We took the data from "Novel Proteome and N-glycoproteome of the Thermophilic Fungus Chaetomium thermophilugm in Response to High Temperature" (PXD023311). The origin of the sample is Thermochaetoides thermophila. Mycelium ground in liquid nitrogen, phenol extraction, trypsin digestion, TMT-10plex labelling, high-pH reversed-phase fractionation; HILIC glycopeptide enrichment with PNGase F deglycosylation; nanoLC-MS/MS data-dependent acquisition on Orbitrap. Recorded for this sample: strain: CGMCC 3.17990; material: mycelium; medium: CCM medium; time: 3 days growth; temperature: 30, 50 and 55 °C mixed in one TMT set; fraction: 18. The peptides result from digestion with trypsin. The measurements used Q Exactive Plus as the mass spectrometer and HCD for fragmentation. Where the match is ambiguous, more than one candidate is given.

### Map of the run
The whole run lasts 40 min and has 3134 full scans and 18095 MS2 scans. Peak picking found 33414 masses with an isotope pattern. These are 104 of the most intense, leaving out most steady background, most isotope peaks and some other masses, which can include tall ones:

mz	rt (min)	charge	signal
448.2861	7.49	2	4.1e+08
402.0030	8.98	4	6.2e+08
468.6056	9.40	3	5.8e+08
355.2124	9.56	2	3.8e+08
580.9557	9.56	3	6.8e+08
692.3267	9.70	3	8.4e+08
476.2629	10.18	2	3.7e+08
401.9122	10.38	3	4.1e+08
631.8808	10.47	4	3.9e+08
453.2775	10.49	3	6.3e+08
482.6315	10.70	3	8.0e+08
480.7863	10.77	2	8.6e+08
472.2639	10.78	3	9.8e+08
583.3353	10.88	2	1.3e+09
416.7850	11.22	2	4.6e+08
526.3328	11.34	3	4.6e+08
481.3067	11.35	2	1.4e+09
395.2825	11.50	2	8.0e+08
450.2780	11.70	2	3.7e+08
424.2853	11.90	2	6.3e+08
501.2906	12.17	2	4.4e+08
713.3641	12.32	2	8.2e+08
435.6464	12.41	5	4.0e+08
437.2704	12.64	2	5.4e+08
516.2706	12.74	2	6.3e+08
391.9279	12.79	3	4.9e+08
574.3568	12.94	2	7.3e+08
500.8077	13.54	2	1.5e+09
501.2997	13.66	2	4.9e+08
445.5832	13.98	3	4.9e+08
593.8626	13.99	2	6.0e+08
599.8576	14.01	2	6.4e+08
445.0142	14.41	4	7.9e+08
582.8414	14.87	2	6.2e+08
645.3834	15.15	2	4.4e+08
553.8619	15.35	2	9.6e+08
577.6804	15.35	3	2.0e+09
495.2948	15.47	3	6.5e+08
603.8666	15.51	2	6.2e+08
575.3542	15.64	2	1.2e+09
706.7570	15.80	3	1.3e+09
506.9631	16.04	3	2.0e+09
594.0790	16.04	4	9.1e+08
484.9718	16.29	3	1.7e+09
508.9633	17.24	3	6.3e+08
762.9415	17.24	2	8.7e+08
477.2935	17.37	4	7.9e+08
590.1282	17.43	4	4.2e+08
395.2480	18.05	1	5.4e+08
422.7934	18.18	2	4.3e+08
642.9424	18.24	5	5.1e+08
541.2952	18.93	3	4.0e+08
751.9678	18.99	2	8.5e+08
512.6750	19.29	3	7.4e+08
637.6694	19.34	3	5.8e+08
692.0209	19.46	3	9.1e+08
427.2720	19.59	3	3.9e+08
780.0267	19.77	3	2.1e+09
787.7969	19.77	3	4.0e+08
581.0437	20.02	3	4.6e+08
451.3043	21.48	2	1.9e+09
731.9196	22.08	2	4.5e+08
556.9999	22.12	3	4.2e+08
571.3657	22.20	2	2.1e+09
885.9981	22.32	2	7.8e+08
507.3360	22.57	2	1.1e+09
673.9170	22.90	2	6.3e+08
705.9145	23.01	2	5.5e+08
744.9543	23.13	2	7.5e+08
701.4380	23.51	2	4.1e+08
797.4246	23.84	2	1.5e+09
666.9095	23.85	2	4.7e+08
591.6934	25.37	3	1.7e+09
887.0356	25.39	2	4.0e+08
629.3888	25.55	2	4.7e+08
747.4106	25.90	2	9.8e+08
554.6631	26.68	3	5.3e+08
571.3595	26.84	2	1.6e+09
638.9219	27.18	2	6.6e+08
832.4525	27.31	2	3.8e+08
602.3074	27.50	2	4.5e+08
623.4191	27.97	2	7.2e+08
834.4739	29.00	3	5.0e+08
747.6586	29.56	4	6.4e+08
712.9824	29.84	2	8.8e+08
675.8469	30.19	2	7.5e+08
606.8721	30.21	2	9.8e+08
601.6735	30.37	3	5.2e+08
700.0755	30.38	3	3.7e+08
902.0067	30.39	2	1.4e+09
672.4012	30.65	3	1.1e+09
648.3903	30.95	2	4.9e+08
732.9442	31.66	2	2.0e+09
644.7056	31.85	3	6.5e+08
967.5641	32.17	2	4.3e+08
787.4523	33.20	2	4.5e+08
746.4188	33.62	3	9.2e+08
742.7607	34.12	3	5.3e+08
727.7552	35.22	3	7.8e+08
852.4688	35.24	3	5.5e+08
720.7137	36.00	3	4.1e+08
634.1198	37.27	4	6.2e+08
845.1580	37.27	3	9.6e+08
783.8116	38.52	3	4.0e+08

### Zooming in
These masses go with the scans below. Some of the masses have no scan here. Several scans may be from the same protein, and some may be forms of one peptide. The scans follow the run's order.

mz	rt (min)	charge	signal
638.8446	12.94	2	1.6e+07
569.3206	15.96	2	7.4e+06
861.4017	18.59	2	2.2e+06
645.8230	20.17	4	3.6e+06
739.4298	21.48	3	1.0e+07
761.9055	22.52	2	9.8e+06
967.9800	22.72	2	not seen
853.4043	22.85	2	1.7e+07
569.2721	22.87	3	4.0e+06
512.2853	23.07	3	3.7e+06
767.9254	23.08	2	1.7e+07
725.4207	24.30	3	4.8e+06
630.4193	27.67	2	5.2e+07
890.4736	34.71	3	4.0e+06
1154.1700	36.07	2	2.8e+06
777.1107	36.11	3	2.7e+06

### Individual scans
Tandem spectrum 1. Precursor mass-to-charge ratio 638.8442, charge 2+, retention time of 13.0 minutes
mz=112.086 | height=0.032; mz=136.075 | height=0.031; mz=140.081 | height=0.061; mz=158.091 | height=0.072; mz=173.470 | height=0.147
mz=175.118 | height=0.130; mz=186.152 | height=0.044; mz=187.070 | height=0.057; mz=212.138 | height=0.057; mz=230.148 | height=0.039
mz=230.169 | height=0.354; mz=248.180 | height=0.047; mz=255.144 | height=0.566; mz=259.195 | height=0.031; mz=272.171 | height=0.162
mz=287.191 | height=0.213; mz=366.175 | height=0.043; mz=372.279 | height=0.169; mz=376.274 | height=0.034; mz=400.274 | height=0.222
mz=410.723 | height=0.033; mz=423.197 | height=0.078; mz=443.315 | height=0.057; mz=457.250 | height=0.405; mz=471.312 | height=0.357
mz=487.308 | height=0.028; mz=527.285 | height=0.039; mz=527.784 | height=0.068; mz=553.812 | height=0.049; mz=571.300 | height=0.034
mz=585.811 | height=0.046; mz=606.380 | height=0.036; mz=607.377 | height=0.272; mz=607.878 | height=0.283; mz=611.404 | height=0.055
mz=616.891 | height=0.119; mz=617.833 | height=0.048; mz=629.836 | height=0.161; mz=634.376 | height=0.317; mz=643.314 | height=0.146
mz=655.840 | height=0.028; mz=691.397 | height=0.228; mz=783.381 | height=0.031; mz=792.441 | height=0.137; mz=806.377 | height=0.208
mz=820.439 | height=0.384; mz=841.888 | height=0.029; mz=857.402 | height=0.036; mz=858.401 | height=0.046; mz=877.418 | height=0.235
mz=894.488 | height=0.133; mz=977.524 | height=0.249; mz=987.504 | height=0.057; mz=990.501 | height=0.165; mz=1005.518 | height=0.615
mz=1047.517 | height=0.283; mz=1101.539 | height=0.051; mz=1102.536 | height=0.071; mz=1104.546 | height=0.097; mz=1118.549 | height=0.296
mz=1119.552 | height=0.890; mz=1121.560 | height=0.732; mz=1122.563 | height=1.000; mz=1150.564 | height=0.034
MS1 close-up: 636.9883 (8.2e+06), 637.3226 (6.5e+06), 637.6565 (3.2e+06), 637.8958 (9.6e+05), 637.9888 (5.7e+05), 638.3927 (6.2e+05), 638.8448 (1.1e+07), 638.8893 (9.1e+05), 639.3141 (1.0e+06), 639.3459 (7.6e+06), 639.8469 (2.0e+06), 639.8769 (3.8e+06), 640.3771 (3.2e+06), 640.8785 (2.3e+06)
Fragment matches:
| m/z | ion |
|---|---|
| 175.118 | y1 +R |
| 272.171 | y2 +P |
| 457.250 | y4 +GQ |
| 643.314 | y6 +GE |
| 806.377 | y7 +Y |
| 877.418 | y8 +A |
| 990.501 | y9 +L |
| 287.191 | b1 +[+229.1629]-G |
| 400.274 | b2 +L |
| 471.312 | b3 +A |
| 634.376 | b4 +Y |
| 691.397 | b5 +G |
| 820.439 | b6 +E |
| 1005.518 | b8 +GQ |
| 158.091 | y1-NH3 |
| 255.144 | y2-NH3 |
| 987.504 | b8-H2O |
| 259.195 | a1 |
| 372.279 | a2 |
| 443.315 | a3 |
| 606.380 | a4 |
| 792.441 | a6 |
| 977.524 | a8 |
| 629.836 | prec-H2O++ |
| 187.070 | int(GE) |
| 112.086 | immonium R-NH3 |
| 136.075 | immonium Y |
| 230.169 | whole tag |
Peptide call: [+229.1629]-GLAYGEGQPR
Confidence in the match: near certain
From: Putative LAS seventeen-binding protein (CTHT_0044180, G0S914, Chaetomium thermophilum)

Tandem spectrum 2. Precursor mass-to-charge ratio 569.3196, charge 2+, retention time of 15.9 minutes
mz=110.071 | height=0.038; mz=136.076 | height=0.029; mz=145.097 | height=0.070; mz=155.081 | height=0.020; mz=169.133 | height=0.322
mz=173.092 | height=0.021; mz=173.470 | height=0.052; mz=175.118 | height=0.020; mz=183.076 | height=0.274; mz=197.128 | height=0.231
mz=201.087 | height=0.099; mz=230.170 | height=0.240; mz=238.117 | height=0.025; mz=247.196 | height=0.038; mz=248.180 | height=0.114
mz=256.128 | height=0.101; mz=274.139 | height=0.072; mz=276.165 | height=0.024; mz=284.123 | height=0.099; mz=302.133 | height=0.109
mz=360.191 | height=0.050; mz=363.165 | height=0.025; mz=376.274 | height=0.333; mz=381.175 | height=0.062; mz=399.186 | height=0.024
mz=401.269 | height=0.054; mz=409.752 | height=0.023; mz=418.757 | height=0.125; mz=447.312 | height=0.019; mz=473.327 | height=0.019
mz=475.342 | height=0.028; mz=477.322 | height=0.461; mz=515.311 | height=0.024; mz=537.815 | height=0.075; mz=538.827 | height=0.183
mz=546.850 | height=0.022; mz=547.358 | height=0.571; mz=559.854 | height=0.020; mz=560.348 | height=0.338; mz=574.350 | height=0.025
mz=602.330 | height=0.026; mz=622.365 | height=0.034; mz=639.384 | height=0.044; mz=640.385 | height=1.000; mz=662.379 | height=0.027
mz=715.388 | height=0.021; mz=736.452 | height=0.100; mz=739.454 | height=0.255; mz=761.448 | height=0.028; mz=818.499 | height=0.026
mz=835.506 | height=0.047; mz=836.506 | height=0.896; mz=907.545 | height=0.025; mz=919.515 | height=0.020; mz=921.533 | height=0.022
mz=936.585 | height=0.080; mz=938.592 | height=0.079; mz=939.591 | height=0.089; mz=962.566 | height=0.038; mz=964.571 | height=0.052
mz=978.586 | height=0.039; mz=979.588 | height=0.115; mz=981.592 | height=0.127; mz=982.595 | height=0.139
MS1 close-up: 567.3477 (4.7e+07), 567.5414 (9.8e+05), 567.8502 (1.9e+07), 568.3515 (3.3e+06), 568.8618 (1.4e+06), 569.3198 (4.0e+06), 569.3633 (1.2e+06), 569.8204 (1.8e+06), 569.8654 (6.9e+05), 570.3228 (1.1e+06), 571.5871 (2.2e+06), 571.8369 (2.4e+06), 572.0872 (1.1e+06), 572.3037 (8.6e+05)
Fragment matches:
| m/z | ion |
|---|---|
| 376.274 | y1 +K[+229.1629] |
| 477.322 | y2 +T |
| 640.385 | y3 +Y |
| 739.454 | y4 +V |
| 836.506 | y5 +P |
| 418.757 | y5++ |
| 201.087 | b2 +[+42.0106]-SA |
| 302.133 | b3 +T |
| 399.186 | b4 +P |
| 818.499 | y5-H2O |
| 409.752 | y5-H2O++ |
| 183.076 | b2-H2O |
| 284.123 | b3-H2O |
| 381.175 | b4-H2O |
| 173.092 | a2 |
| 274.139 | a3 |
| 169.133 | int(PV-CO) |
| 197.128 | int(PV) |
| 360.191 | int(PVY) |
| 136.076 | immonium Y |
| 230.170 | whole tag |
Peptide call: [+42.0106]-SATPVYTK[+229.1629]
Confidence in the match: near certain
From: Uncharacterized protein (CTHT_0059590, G0SET0, Chaetomium thermophilum)

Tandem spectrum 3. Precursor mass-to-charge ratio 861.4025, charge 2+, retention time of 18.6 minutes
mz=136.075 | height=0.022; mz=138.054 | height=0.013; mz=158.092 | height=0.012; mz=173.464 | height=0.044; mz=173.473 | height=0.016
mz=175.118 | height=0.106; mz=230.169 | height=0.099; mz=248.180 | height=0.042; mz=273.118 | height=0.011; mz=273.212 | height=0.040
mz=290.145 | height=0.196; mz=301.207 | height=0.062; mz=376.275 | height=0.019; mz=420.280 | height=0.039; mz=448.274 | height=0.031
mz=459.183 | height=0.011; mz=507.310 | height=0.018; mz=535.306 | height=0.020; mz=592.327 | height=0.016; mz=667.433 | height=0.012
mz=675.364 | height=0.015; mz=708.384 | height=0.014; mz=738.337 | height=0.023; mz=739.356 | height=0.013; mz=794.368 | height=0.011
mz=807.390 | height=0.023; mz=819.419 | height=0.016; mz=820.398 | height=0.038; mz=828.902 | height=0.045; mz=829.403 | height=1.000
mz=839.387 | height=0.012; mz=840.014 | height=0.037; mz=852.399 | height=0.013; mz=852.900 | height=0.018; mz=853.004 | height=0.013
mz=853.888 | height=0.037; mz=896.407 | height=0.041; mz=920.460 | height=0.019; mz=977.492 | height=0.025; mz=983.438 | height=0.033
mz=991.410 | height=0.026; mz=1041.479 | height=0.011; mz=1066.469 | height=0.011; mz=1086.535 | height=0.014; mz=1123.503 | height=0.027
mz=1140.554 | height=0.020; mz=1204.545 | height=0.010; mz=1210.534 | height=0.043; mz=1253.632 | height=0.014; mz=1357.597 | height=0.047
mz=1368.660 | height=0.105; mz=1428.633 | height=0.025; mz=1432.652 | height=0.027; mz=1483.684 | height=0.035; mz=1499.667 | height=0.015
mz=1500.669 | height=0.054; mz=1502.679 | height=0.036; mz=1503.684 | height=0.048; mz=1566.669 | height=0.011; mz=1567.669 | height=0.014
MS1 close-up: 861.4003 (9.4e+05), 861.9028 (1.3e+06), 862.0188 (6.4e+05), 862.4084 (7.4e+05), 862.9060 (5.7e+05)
Fragment matches:
| m/z | ion |
|---|---|
| 175.118 | y1 +R |
| 290.145 | y2 +D |
| 738.337 | y6 |
| 839.387 | y7 +T |
| 896.407 | y8 +G |
| 983.438 | y9 +S |
| 301.207 | b1 +[+229.1629]-A |
| 448.274 | b2 +F |
| 535.306 | b3 +S |
| 592.327 | b4 +G |
| 739.356 | b5 +M[+15.9949] |
| 1041.479 | b9 |
| 1204.545 | b10 +Y |
| 1432.652 | b12 +LD |
| 158.092 | y1-NH3 |
| 273.118 | y2-NH3 |
| 1066.469 | y10-CH4SO |
| 1123.503 | y11-CH4SO |
| 1210.534 | y12-CH4SO |
| 1357.597 | y13-CH4SO |
| 675.364 | b5-CH4SO |
| 819.419 | b7-CH4SO |
| 920.460 | b8-CH4SO |
| 977.492 | b9-CH4SO |
| 1140.554 | b10-CH4SO |
| 1253.632 | b11-CH4SO |
| 1368.660 | b12-CH4SO |
| 1483.684 | b13-CH4SO |
| 273.212 | a1 |
| 420.280 | a2 |
| 507.310 | a3 |
| 829.403 | prec-CH4SO++ |
| 852.399 | prec-H2O++ |
| 136.075 | immonium Y |
| 230.169 | whole tag |
| 852.900 | prec-H2O++ 13C |
Peptide call: [+229.1629]-AFSGM[+15.9949]SGTGYLDDR
Confidence in the match: near certain
From: Putative LAS seventeen-binding protein (CTHT_0044180, G0S914, Chaetomium thermophilum)

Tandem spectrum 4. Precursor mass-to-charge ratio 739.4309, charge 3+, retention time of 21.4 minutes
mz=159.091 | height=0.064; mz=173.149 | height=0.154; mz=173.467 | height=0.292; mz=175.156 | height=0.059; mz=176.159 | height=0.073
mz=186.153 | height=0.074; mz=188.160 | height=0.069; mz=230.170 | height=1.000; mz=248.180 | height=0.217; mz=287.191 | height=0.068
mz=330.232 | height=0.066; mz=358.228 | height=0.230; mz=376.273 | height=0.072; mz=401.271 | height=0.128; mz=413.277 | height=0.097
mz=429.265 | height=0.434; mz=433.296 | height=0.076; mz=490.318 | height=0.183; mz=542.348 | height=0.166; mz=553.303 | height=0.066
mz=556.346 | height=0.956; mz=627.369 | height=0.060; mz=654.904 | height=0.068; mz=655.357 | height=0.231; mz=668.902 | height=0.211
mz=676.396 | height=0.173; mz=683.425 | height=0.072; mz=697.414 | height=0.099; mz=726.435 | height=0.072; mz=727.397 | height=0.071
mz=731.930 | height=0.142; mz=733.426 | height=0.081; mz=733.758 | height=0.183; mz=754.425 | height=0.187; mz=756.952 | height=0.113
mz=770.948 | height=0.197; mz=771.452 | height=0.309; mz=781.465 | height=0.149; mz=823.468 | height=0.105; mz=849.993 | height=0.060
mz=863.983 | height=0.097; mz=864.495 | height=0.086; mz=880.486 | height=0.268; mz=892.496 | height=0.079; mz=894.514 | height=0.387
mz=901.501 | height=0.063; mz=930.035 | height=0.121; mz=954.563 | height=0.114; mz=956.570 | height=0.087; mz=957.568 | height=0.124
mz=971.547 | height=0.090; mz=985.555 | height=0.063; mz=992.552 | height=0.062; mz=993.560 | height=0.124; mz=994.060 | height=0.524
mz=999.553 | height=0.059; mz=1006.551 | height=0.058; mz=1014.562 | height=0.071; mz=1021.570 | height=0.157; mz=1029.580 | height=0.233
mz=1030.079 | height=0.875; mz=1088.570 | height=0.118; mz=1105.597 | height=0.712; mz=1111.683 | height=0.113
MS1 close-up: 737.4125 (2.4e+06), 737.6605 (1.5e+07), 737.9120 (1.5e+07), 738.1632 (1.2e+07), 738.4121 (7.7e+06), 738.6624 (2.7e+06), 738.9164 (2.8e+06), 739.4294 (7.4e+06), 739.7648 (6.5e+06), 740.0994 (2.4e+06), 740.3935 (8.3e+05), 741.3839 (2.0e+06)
Fragment matches: nothing assigned
Peptide call: no confident match

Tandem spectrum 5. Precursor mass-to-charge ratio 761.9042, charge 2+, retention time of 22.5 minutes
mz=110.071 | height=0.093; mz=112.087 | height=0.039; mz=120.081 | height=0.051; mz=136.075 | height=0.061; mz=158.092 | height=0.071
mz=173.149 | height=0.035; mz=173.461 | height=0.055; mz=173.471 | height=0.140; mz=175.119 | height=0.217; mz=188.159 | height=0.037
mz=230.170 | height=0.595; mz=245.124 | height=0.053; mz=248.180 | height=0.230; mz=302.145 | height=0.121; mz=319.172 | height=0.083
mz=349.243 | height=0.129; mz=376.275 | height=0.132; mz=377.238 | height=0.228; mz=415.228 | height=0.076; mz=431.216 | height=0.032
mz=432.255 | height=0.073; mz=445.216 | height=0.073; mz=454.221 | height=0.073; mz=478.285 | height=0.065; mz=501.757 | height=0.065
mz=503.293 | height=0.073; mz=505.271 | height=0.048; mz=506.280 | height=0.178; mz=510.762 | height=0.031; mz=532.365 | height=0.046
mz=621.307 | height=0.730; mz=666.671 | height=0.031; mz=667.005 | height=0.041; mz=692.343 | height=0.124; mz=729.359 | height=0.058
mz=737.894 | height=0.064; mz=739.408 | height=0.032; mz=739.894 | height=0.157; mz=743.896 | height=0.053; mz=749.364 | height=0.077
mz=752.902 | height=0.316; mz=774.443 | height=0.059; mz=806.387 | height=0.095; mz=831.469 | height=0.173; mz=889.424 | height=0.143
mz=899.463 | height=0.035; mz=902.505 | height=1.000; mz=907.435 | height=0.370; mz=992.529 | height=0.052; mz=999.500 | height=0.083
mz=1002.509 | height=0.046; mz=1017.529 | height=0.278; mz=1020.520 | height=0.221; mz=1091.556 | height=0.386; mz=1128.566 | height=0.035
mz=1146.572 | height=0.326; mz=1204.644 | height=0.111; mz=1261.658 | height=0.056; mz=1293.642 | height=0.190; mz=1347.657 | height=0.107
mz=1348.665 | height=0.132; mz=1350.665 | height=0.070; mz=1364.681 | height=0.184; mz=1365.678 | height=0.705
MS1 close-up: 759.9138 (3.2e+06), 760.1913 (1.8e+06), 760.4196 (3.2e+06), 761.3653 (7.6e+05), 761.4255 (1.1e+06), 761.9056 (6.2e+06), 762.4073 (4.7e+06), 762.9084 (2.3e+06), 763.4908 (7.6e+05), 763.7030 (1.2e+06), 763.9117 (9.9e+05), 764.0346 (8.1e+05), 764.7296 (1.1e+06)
Fragment matches:
| m/z | ion |
|---|---|
| 175.119 | y1 +R |
| 319.172 | y3 +GS |
| 432.255 | y4 +L |
| 503.293 | y5 +A |
| 774.443 | y8 +GTL |
| 831.469 | y9 +G |
| 902.505 | y10 +A |
| 1017.529 | y11 +D |
| 1146.572 | y12 +E |
| 377.238 | b1 +[+229.1629]-F |
| 506.280 | b2 +E |
| 621.307 | b3 +D |
| 692.343 | b4 +A |
| 749.364 | b5 +G |
| 806.387 | b6 +G |
| 907.435 | b7 +T |
| 1020.520 | b8 +L |
| 1091.556 | b9 +A |
| 1204.644 | b10 +L |
| 1261.658 | b11 +G |
| 158.092 | y1-NH3 |
| 245.124 | y2-NH3 |
| 302.145 | y3-NH3 |
| 415.228 | y4-NH3 |
| 1128.566 | y12-H2O |
| 889.424 | b7-H2O |
| 1002.509 | b8-H2O |
| 349.243 | a1 |
| 478.285 | a2 |
| 992.529 | a8 |
| 752.902 | prec-H2O++ |
| 112.087 | immonium R-NH3 |
| 120.081 | immonium F |
| 230.170 | whole tag |
Peptide call: [+229.1629]-FEDAGGTLALGSR
Confidence in the match: near certain
From: L-2-hydroxyglutarate dehydrogenase, mitochondrial (CTHT_0033760, G0S5V5, Chaetomium thermophilum)

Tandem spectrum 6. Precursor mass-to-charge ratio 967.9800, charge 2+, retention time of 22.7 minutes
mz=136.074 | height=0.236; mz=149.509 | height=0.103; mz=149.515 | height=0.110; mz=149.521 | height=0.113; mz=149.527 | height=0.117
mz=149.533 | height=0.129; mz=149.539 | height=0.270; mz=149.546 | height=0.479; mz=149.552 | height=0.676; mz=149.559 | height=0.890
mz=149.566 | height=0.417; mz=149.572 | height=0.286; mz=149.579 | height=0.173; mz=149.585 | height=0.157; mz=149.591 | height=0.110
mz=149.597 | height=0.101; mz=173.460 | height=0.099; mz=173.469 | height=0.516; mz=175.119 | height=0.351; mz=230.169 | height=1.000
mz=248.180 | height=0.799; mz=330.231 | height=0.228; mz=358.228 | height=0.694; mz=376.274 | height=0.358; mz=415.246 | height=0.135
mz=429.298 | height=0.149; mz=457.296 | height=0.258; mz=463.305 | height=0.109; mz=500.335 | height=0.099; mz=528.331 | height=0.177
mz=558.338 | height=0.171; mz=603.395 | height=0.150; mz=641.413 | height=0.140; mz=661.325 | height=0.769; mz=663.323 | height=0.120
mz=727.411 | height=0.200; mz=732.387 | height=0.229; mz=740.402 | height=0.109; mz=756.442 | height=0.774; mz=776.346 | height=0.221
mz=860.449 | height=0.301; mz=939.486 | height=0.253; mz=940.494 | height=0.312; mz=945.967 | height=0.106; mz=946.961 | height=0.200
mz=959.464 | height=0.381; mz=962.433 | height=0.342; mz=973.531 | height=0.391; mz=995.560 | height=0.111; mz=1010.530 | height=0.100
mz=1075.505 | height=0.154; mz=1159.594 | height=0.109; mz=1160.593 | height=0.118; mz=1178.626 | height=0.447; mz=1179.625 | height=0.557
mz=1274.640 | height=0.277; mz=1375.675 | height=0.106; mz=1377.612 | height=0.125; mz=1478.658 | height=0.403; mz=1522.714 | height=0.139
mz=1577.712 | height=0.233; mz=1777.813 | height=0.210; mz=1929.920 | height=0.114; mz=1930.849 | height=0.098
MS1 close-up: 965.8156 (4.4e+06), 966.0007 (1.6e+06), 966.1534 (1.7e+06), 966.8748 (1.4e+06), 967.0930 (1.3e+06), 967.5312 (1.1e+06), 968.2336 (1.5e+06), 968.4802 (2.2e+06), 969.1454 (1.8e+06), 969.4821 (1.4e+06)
Fragment matches: nothing assigned
Peptide call: not identified

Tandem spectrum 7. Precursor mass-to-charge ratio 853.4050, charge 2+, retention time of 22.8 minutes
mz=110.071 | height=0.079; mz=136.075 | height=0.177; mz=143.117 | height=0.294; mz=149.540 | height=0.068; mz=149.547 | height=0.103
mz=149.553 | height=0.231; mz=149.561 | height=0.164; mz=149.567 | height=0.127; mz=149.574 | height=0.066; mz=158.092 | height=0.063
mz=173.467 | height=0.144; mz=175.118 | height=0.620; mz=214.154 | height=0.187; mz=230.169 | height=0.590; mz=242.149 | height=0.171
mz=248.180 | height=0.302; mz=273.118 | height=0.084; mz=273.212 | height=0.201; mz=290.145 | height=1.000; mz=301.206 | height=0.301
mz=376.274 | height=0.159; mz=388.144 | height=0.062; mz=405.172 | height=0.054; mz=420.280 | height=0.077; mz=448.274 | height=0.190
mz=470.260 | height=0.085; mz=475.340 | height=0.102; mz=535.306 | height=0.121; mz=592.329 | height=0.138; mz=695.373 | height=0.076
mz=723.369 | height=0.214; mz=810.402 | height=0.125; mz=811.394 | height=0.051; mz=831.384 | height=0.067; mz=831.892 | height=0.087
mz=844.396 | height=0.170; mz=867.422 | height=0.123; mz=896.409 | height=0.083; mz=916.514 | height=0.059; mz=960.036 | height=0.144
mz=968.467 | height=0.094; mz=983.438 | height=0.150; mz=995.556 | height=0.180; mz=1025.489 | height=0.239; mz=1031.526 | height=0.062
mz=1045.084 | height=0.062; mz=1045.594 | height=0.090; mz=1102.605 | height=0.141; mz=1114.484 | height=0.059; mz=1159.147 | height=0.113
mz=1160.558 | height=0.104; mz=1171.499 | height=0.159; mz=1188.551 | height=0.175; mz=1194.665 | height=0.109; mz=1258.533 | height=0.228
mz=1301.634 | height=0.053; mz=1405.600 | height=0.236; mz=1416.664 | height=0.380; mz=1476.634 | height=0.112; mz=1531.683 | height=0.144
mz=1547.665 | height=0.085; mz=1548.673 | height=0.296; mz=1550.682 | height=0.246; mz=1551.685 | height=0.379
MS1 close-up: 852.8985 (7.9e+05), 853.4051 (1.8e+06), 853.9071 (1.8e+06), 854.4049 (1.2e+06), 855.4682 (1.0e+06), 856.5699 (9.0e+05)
Against scan 3, this peptide measures about 16.00 Da lighter. Recurring here: scan 3's b1, b2, b3, b4, y1, y2, y8 and y9. Moved by the same mass: scan 3's b5 to 723.369, b9 to 1025.489, b10 to 1188.551, b12 to 1416.664.
Fragment matches:
| m/z | ion |
|---|---|
| 175.118 | y1 +R |
| 290.145 | y2 +D |
| 405.172 | y3 +D |
| 896.409 | y8 |
| 983.438 | y9 +S |
| 1114.484 | y10 +M |
| 1171.499 | y11 +G |
| 1258.533 | y12 +S |
| 1405.600 | y13 +F |
| 301.206 | b1 +[+229.1629]-A |
| 448.274 | b2 +F |
| 535.306 | b3 +S |
| 592.329 | b4 +G |
| 723.369 | b5 +M |
| 810.402 | b6 +S |
| 867.422 | b7 +G |
| 968.467 | b8 +T |
| 1025.489 | b9 +G |
| 1188.551 | b10 +Y |
| 1301.634 | b11 +L |
| 1416.664 | b12 +D |
| 1531.683 | b13 +D |
| 158.092 | y1-NH3 |
| 273.118 | y2-NH3 |
| 388.144 | y3-NH3 |
| 273.212 | a1 |
| 420.280 | a2 |
| 695.373 | a5 |
| 1160.558 | a10 |
| 844.396 | prec-H2O++ |
| 136.075 | immonium Y |
| 230.169 | whole tag |
Peptide call: [+229.1629]-AFSGMSGTGYLDDR
Confidence in the match: near certain
From: Putative LAS seventeen-binding protein (CTHT_0044180, G0S914, Chaetomium thermophilum)

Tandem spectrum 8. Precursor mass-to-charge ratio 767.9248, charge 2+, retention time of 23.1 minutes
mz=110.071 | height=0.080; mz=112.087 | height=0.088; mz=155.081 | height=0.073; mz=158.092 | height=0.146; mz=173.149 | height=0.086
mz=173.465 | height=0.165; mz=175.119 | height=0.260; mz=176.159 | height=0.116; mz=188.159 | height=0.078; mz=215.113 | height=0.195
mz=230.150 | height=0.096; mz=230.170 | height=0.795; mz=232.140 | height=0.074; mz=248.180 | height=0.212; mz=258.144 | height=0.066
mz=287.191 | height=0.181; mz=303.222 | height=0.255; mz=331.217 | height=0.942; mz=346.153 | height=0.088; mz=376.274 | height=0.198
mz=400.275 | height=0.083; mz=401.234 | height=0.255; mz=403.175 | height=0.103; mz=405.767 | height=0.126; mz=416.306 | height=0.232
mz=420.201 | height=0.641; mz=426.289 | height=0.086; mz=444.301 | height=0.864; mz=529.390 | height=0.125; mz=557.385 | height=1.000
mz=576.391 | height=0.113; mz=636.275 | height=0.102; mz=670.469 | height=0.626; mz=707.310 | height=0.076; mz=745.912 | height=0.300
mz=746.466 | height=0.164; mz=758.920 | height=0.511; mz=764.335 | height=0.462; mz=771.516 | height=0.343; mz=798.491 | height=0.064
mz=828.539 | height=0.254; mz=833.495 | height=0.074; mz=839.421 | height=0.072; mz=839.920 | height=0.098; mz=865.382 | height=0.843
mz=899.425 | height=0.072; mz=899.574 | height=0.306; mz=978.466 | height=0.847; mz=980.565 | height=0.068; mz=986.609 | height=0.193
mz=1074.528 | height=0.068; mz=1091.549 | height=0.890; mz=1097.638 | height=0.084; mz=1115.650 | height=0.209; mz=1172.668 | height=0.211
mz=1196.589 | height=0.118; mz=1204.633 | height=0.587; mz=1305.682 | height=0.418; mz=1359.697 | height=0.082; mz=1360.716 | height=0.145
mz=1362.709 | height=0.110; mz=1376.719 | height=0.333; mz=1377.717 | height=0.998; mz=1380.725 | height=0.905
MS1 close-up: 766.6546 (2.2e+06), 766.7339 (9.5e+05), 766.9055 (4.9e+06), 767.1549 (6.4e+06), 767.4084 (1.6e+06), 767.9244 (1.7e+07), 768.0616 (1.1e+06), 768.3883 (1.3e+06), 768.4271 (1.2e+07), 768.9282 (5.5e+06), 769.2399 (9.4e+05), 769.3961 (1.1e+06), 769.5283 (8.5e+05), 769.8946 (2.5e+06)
Fragment matches:
| m/z | ion |
|---|---|
| 175.119 | y1 +R |
| 232.140 | y2 +G |
| 420.201 | y4 +GM |
| 636.275 | y6 +SE |
| 707.310 | y7 +A |
| 764.335 | y8 +G |
| 865.382 | y9 +T |
| 978.466 | y10 +L |
| 1091.549 | y11 +L |
| 1204.633 | y12 +I |
| 331.217 | b1 +[+229.1629]-T |
| 444.301 | b2 +I |
| 557.385 | b3 +L |
| 670.469 | b4 +L |
| 771.516 | b5 +T |
| 828.539 | b6 +G |
| 899.574 | b7 +A |
| 986.609 | b8 +S |
| 1115.650 | b9 +E |
| 1172.668 | b10 +G |
| 158.092 | y1-NH3 |
| 215.113 | y2-NH3 |
| 346.153 | y3-NH3 |
| 403.175 | y4-NH3 |
| 1074.528 | y11-NH3 |
| 426.289 | b2-H2O |
| 1097.638 | b9-H2O |
| 303.222 | a1 |
| 416.306 | a2 |
| 529.390 | a3 |
| 758.920 | prec-H2O++ |
| 112.087 | immonium R-NH3 |
| 230.170 | whole tag |
Peptide call: [+229.1629]-TILLTGASEGMGR
Confidence in the match: near certain
From: 3-dehydrosphinganine reductase (CTHT_0022810, G0S4H2, Chaetomium thermophilum)

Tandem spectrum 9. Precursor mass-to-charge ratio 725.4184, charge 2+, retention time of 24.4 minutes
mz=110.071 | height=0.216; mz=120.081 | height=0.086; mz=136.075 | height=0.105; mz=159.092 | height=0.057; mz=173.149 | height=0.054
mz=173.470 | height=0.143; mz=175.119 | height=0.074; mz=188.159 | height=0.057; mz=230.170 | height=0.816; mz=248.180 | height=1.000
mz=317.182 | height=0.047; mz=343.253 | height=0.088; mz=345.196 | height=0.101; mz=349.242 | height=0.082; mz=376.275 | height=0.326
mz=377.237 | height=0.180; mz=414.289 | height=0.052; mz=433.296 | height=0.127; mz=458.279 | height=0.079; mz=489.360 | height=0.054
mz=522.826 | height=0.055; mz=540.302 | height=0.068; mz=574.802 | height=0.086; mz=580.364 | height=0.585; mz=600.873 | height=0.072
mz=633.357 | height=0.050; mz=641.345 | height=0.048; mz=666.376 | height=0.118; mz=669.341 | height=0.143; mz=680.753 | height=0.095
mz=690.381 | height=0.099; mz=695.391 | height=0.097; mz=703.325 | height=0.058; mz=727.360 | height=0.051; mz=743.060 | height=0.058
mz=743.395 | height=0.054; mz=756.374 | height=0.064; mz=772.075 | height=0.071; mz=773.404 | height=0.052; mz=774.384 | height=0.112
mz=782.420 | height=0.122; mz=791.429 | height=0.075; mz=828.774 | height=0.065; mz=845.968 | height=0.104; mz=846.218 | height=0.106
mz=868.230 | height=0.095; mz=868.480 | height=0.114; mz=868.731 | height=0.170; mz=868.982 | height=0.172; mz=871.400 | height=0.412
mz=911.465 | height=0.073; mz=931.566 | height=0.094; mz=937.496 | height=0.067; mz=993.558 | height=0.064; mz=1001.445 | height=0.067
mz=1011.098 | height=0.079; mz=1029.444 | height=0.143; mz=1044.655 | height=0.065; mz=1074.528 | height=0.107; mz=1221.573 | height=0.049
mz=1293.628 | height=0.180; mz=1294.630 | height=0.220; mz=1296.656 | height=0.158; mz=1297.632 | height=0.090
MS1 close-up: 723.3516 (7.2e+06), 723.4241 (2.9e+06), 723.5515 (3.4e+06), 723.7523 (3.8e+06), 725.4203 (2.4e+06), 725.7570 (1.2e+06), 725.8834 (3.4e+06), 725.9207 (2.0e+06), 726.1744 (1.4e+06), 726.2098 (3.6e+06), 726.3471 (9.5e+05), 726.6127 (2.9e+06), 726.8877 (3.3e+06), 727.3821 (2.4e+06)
Fragment matches:
| m/z | ion |
|---|---|
| 376.275 | y1 +K[+229.1629] |
| 345.196 | b1 +[+229.1629]-D |
| 458.279 | b2 +I |
| 773.404 | b4 +WE |
| 159.092 | immonium W |
| 230.170 | whole tag |
Peptide call: [+229.1629]-DIWETTVK[+229.1629]
Confidence in the match: toss-up
From: FAD-binding domain-containing protein (CTHT_0037310, G0S7X3, Chaetomium thermophilum), if the peptide is right

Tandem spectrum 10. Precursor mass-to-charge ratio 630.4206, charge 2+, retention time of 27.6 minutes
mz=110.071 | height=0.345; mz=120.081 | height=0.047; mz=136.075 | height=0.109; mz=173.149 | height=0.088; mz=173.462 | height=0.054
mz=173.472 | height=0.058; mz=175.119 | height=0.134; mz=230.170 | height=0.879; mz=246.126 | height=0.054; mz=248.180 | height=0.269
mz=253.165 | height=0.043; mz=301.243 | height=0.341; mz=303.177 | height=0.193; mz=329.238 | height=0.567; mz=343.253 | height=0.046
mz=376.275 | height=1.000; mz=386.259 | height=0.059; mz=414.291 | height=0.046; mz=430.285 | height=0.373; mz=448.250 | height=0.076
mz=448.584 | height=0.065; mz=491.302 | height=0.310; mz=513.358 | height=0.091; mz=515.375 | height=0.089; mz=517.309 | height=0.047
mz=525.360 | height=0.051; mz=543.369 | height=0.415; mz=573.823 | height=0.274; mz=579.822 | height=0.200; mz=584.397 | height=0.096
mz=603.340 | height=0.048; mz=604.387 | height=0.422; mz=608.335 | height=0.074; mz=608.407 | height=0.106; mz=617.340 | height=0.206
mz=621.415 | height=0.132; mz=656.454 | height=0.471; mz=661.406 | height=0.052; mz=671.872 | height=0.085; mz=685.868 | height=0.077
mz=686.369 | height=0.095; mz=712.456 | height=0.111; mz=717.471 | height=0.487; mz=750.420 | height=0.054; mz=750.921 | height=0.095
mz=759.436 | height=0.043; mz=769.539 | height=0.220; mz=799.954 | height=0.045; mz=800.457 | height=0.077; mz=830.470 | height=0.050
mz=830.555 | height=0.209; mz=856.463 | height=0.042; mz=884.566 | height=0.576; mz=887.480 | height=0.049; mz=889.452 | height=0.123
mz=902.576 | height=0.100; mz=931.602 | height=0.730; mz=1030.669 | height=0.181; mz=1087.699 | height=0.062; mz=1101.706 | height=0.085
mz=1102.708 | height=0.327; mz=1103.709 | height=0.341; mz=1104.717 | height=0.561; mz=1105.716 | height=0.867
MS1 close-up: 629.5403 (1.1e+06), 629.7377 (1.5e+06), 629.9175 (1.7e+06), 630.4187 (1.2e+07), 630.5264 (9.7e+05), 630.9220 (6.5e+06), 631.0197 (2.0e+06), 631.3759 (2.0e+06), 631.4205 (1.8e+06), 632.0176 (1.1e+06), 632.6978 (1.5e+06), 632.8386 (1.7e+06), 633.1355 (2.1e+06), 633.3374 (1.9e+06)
Fragment matches:
| m/z | ion |
|---|---|
| 376.275 | y1 +K[+229.1629] |
| 491.302 | y2 +D |
| 604.387 | y3 +L |
| 717.471 | y4 +L |
| 830.555 | y5 +I |
| 931.602 | y6 +T |
| 329.238 | b1 +[+229.1629]-V |
| 430.285 | b2 +T |
| 543.369 | b3 +I |
| 656.454 | b4 +L |
| 769.539 | b5 +L |
| 884.566 | b6 +D |
| 525.360 | b3-H2O |
| 301.243 | a1 |
| 515.375 | a3 |
| 621.415 | prec-H2O++ |
| 230.170 | whole tag |
Peptide call: [+229.1629]-VTILLDK[+229.1629]
Confidence in the match: near certain
From: Putative poly(A) binding protein (CTHT_0046100, G0S9J4, Chaetomium thermophilum)

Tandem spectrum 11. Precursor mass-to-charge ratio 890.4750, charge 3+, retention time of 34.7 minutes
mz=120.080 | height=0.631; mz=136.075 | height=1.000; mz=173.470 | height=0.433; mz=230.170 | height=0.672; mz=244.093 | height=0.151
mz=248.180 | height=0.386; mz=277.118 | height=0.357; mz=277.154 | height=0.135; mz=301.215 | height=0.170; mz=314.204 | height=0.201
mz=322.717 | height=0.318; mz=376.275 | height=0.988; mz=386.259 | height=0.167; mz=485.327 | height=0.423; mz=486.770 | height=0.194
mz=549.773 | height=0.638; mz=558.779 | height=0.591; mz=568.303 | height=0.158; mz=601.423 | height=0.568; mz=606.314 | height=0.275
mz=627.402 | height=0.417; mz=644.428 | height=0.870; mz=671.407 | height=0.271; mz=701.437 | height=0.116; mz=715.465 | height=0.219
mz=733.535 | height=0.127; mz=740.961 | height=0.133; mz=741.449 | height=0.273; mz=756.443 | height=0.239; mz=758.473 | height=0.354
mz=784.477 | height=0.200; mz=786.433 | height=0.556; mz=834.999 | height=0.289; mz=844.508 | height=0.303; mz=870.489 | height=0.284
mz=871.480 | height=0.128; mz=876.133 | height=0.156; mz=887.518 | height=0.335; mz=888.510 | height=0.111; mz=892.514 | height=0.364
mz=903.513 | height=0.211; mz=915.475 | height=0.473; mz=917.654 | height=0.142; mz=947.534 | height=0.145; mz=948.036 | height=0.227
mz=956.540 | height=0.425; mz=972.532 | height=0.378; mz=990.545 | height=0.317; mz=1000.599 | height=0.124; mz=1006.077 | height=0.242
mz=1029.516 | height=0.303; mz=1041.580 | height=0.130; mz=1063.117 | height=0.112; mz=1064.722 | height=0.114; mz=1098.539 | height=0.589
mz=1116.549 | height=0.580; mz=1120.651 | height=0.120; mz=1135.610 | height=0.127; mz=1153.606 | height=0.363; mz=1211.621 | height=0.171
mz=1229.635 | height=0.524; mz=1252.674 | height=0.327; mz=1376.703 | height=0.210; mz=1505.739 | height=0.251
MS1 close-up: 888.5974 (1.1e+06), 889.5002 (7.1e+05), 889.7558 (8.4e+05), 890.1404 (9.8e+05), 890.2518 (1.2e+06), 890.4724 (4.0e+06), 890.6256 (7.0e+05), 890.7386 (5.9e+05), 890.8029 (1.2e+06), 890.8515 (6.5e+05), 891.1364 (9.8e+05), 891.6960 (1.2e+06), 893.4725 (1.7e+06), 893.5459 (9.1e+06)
Fragment matches: nothing assigned
Peptide call: unidentified

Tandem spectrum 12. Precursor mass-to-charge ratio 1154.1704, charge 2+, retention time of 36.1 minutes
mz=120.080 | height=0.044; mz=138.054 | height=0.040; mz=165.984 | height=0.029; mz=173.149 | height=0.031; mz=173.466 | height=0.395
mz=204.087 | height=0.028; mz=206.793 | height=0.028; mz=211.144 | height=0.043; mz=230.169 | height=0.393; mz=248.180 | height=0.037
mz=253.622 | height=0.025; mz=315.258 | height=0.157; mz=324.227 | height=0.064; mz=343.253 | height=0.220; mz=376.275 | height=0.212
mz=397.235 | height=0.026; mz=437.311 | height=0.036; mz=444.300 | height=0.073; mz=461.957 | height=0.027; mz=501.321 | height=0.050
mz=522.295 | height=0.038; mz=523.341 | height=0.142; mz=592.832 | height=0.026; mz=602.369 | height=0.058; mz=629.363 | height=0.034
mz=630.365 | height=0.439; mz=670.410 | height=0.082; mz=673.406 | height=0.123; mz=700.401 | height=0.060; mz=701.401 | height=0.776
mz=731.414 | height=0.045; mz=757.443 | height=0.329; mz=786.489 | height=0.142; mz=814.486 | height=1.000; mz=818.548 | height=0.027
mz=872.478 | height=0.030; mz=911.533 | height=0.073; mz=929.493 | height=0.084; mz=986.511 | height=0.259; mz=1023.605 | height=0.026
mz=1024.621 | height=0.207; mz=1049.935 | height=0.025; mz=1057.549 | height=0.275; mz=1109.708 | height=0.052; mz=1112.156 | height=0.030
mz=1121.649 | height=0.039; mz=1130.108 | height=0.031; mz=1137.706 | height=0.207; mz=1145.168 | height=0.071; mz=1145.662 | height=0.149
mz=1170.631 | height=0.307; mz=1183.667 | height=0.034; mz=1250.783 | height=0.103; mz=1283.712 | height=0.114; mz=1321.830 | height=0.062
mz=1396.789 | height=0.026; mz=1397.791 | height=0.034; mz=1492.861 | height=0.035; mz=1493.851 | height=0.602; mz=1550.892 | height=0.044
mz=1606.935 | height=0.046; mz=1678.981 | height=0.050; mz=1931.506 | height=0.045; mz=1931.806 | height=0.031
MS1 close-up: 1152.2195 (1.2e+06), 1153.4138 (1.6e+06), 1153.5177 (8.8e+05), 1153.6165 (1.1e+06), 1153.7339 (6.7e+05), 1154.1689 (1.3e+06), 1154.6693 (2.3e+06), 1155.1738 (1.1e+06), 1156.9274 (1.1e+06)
Fragment matches:
| m/z | ion |
|---|---|
| 376.275 | y1 +K[+229.1629] |
| 523.341 | y2 +F |
| 670.410 | y3 +F |
| 757.443 | y4 +S |
| 929.493 | y6 +GD |
| 986.511 | y7 +G |
| 1057.549 | y8 +A |
| 1170.631 | y9 +L |
| 1283.712 | y10 +I |
| 1396.789 | y11 +L |
| 1493.851 | y12 +P |
| 1606.935 | y13 +L |
| 343.253 | b1 +[+229.1629]-I |
| 444.300 | b2 +T |
| 501.321 | b3 +G |
| 630.365 | b4 +E |
| 701.401 | b5 +A |
| 814.486 | b6 +L |
| 911.533 | b7 +P |
| 1024.621 | b8 +L |
| 1137.706 | b9 +I |
| 1250.783 | b10 +L |
| 1321.830 | b11 +A |
| 1550.892 | b14 +GGD |
| 315.258 | a1 |
| 602.369 | a4 |
| 673.406 | a5 |
| 786.489 | a6 |
| 1109.708 | a9 |
| 1145.168 | prec-H2O++ |
| 1145.662 | prec-NH3++ |
| 211.144 | int(LP) |
| 324.227 | int(LPL) |
| 437.311 | int(LPLI) |
| 120.080 | immonium F |
| 230.169 | whole tag |
| 1397.791 | y11 13C |
Peptide call: [+229.1629]-ITGEALPLILAGGDSFFK[+229.1629]
Confidence in the match: near certain
From: Exo-beta-1,3-glucanase-like protein (CTHT_0021860, G0S3N2, Chaetomium thermophilum)

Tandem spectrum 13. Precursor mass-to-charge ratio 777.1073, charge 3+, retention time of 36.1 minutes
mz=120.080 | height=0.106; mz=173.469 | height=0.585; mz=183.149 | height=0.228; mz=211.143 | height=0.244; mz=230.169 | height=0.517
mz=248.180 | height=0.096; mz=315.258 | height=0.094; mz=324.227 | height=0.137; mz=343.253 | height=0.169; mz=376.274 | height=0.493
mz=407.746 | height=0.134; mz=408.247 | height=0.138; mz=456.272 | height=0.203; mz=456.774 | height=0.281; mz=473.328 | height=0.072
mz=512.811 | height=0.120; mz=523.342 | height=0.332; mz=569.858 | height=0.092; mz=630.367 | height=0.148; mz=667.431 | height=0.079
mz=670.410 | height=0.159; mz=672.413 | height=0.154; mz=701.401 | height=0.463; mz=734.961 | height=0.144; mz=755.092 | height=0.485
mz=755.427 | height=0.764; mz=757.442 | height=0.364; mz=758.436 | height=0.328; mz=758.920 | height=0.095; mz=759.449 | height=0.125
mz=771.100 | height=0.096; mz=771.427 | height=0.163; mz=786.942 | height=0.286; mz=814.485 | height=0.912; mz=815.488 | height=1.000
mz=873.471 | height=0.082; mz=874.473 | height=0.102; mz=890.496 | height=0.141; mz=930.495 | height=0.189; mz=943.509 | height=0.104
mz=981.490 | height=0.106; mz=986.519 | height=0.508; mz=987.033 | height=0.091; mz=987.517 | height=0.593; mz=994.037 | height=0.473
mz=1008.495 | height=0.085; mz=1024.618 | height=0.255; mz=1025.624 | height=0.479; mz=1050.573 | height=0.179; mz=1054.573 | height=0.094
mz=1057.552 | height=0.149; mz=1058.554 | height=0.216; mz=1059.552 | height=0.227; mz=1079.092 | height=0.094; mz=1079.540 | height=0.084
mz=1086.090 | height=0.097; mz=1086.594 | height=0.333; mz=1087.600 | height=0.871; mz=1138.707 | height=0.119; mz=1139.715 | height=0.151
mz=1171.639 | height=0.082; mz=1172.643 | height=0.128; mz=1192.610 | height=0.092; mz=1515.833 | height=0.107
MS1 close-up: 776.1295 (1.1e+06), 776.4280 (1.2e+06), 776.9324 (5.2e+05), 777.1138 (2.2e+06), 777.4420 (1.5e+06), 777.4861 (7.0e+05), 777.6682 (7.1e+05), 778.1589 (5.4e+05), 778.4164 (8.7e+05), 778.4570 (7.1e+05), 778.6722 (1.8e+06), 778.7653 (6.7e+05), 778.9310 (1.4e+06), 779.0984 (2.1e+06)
Compared with scan 12, this peptide measures about 21.97 Da heavier. The peaks in common include scan 12's b4, b5, b6, b8, y1, y2, y3 and y4. Shifted by that mass: scan 12's y7 to 1008.495, y8 to 1079.540, y9 to 1192.610, y12 to 1515.833.
Fragment matches:
| m/z | ion |
|---|---|
| 376.274 | y1 +K[+229.1629] |
| 523.342 | y2 +F |
| 670.410 | y3 +F |
| 757.442 | y4 +S |
| 1008.495 | y7 +GGD[+21.9819] |
| 1079.540 | y8 +A |
| 1192.610 | y9 +L |
| 1515.833 | y12 +PLI |
| 943.509 | y16++ |
| 994.037 | y17++ +T |
| 343.253 | b1 +[+229.1629]-I |
| 630.367 | b4 +TGE |
| 701.401 | b5 +A |
| 814.485 | b6 +L |
| 1024.618 | b8 +PL |
| 315.258 | a1 |
| 473.328 | a3 |
| 771.100 | prec-H2O+++ |
| 771.427 | prec-NH3+++ |
| 324.227 | int(LPL) |
| 120.080 | immonium F |
| 230.169 | whole tag |
Peptide call: [+229.1629]-ITGEALPLILAGGDSFFK[+229.1629] and a sodium ion in place of a proton (+21.982 Da), position not fixed by the fragments
Confidence in the match: very likely
From: Exo-beta-1,3-glucanase-like protein (CTHT_0021860, G0S3N2, Chaetomium thermophilum)

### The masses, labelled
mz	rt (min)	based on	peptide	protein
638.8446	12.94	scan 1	[+229.1629]-GLAYGEGQPR	Putative LAS seventeen-binding protein (G0S914)
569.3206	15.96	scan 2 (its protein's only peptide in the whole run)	[+42.0106]-SATPVYTK[+229.1629]	Uncharacterized protein (G0SET0) (rests on one peptide)
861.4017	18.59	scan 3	[+229.1629]-AFSGM[+15.9949]SGTGYLDDR	Putative LAS seventeen-binding protein (G0S914)
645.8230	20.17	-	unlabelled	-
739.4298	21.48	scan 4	unlabelled	-
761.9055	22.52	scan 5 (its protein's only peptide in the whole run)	[+229.1629]-FEDAGGTLALGSR	L-2-hydroxyglutarate dehydrogenase, mitochondrial (G0S5V5) (rests on one peptide)
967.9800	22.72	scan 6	unlabelled	-
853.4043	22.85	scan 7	[+229.1629]-AFSGMSGTGYLDDR	Putative LAS seventeen-binding protein (G0S914)
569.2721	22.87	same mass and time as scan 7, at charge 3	[+229.1629]-AFSGMSGTGYLDDR	Putative LAS seventeen-binding protein (G0S914)
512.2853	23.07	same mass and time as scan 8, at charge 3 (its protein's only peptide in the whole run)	[+229.1629]-TILLTGASEGMGR	3-dehydrosphinganine reductase (G0S4H2) (rests on one peptide)
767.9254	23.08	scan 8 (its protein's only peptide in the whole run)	[+229.1629]-TILLTGASEGMGR	3-dehydrosphinganine reductase (G0S4H2) (rests on one peptide)
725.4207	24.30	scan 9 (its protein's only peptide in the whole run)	[+229.1629]-DIWETTVK[+229.1629] (only a guess)	FAD-binding domain-containing protein (G0S7X3), if the peptide is right (rests on one peptide)
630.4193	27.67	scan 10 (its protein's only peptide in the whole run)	[+229.1629]-VTILLDK[+229.1629]	Putative poly(A) binding protein (G0S9J4) (rests on one peptide)
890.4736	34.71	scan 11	unlabelled	-
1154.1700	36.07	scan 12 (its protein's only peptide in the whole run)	[+229.1629]-ITGEALPLILAGGDSFFK[+229.1629]	Exo-beta-1,3-glucanase-like protein (G0S3N2) (rests on one peptide)
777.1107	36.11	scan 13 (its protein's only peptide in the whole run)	[+229.1629]-ITGEALPLILAGGDSFFK[+229.1629], carrying a sodium ion in place of a proton (+21.982 Da) at an undetermined site	Exo-beta-1,3-glucanase-like protein (G0S3N2) (rests on one peptide)

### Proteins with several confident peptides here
- Scans 1, 3 and 7: 2 peptides of Putative LAS seventeen-binding protein (CTHT_0044180, G0S914, Chaetomium thermophilum). These scans cover residues 215-228 and 250-259 of its 410 residues.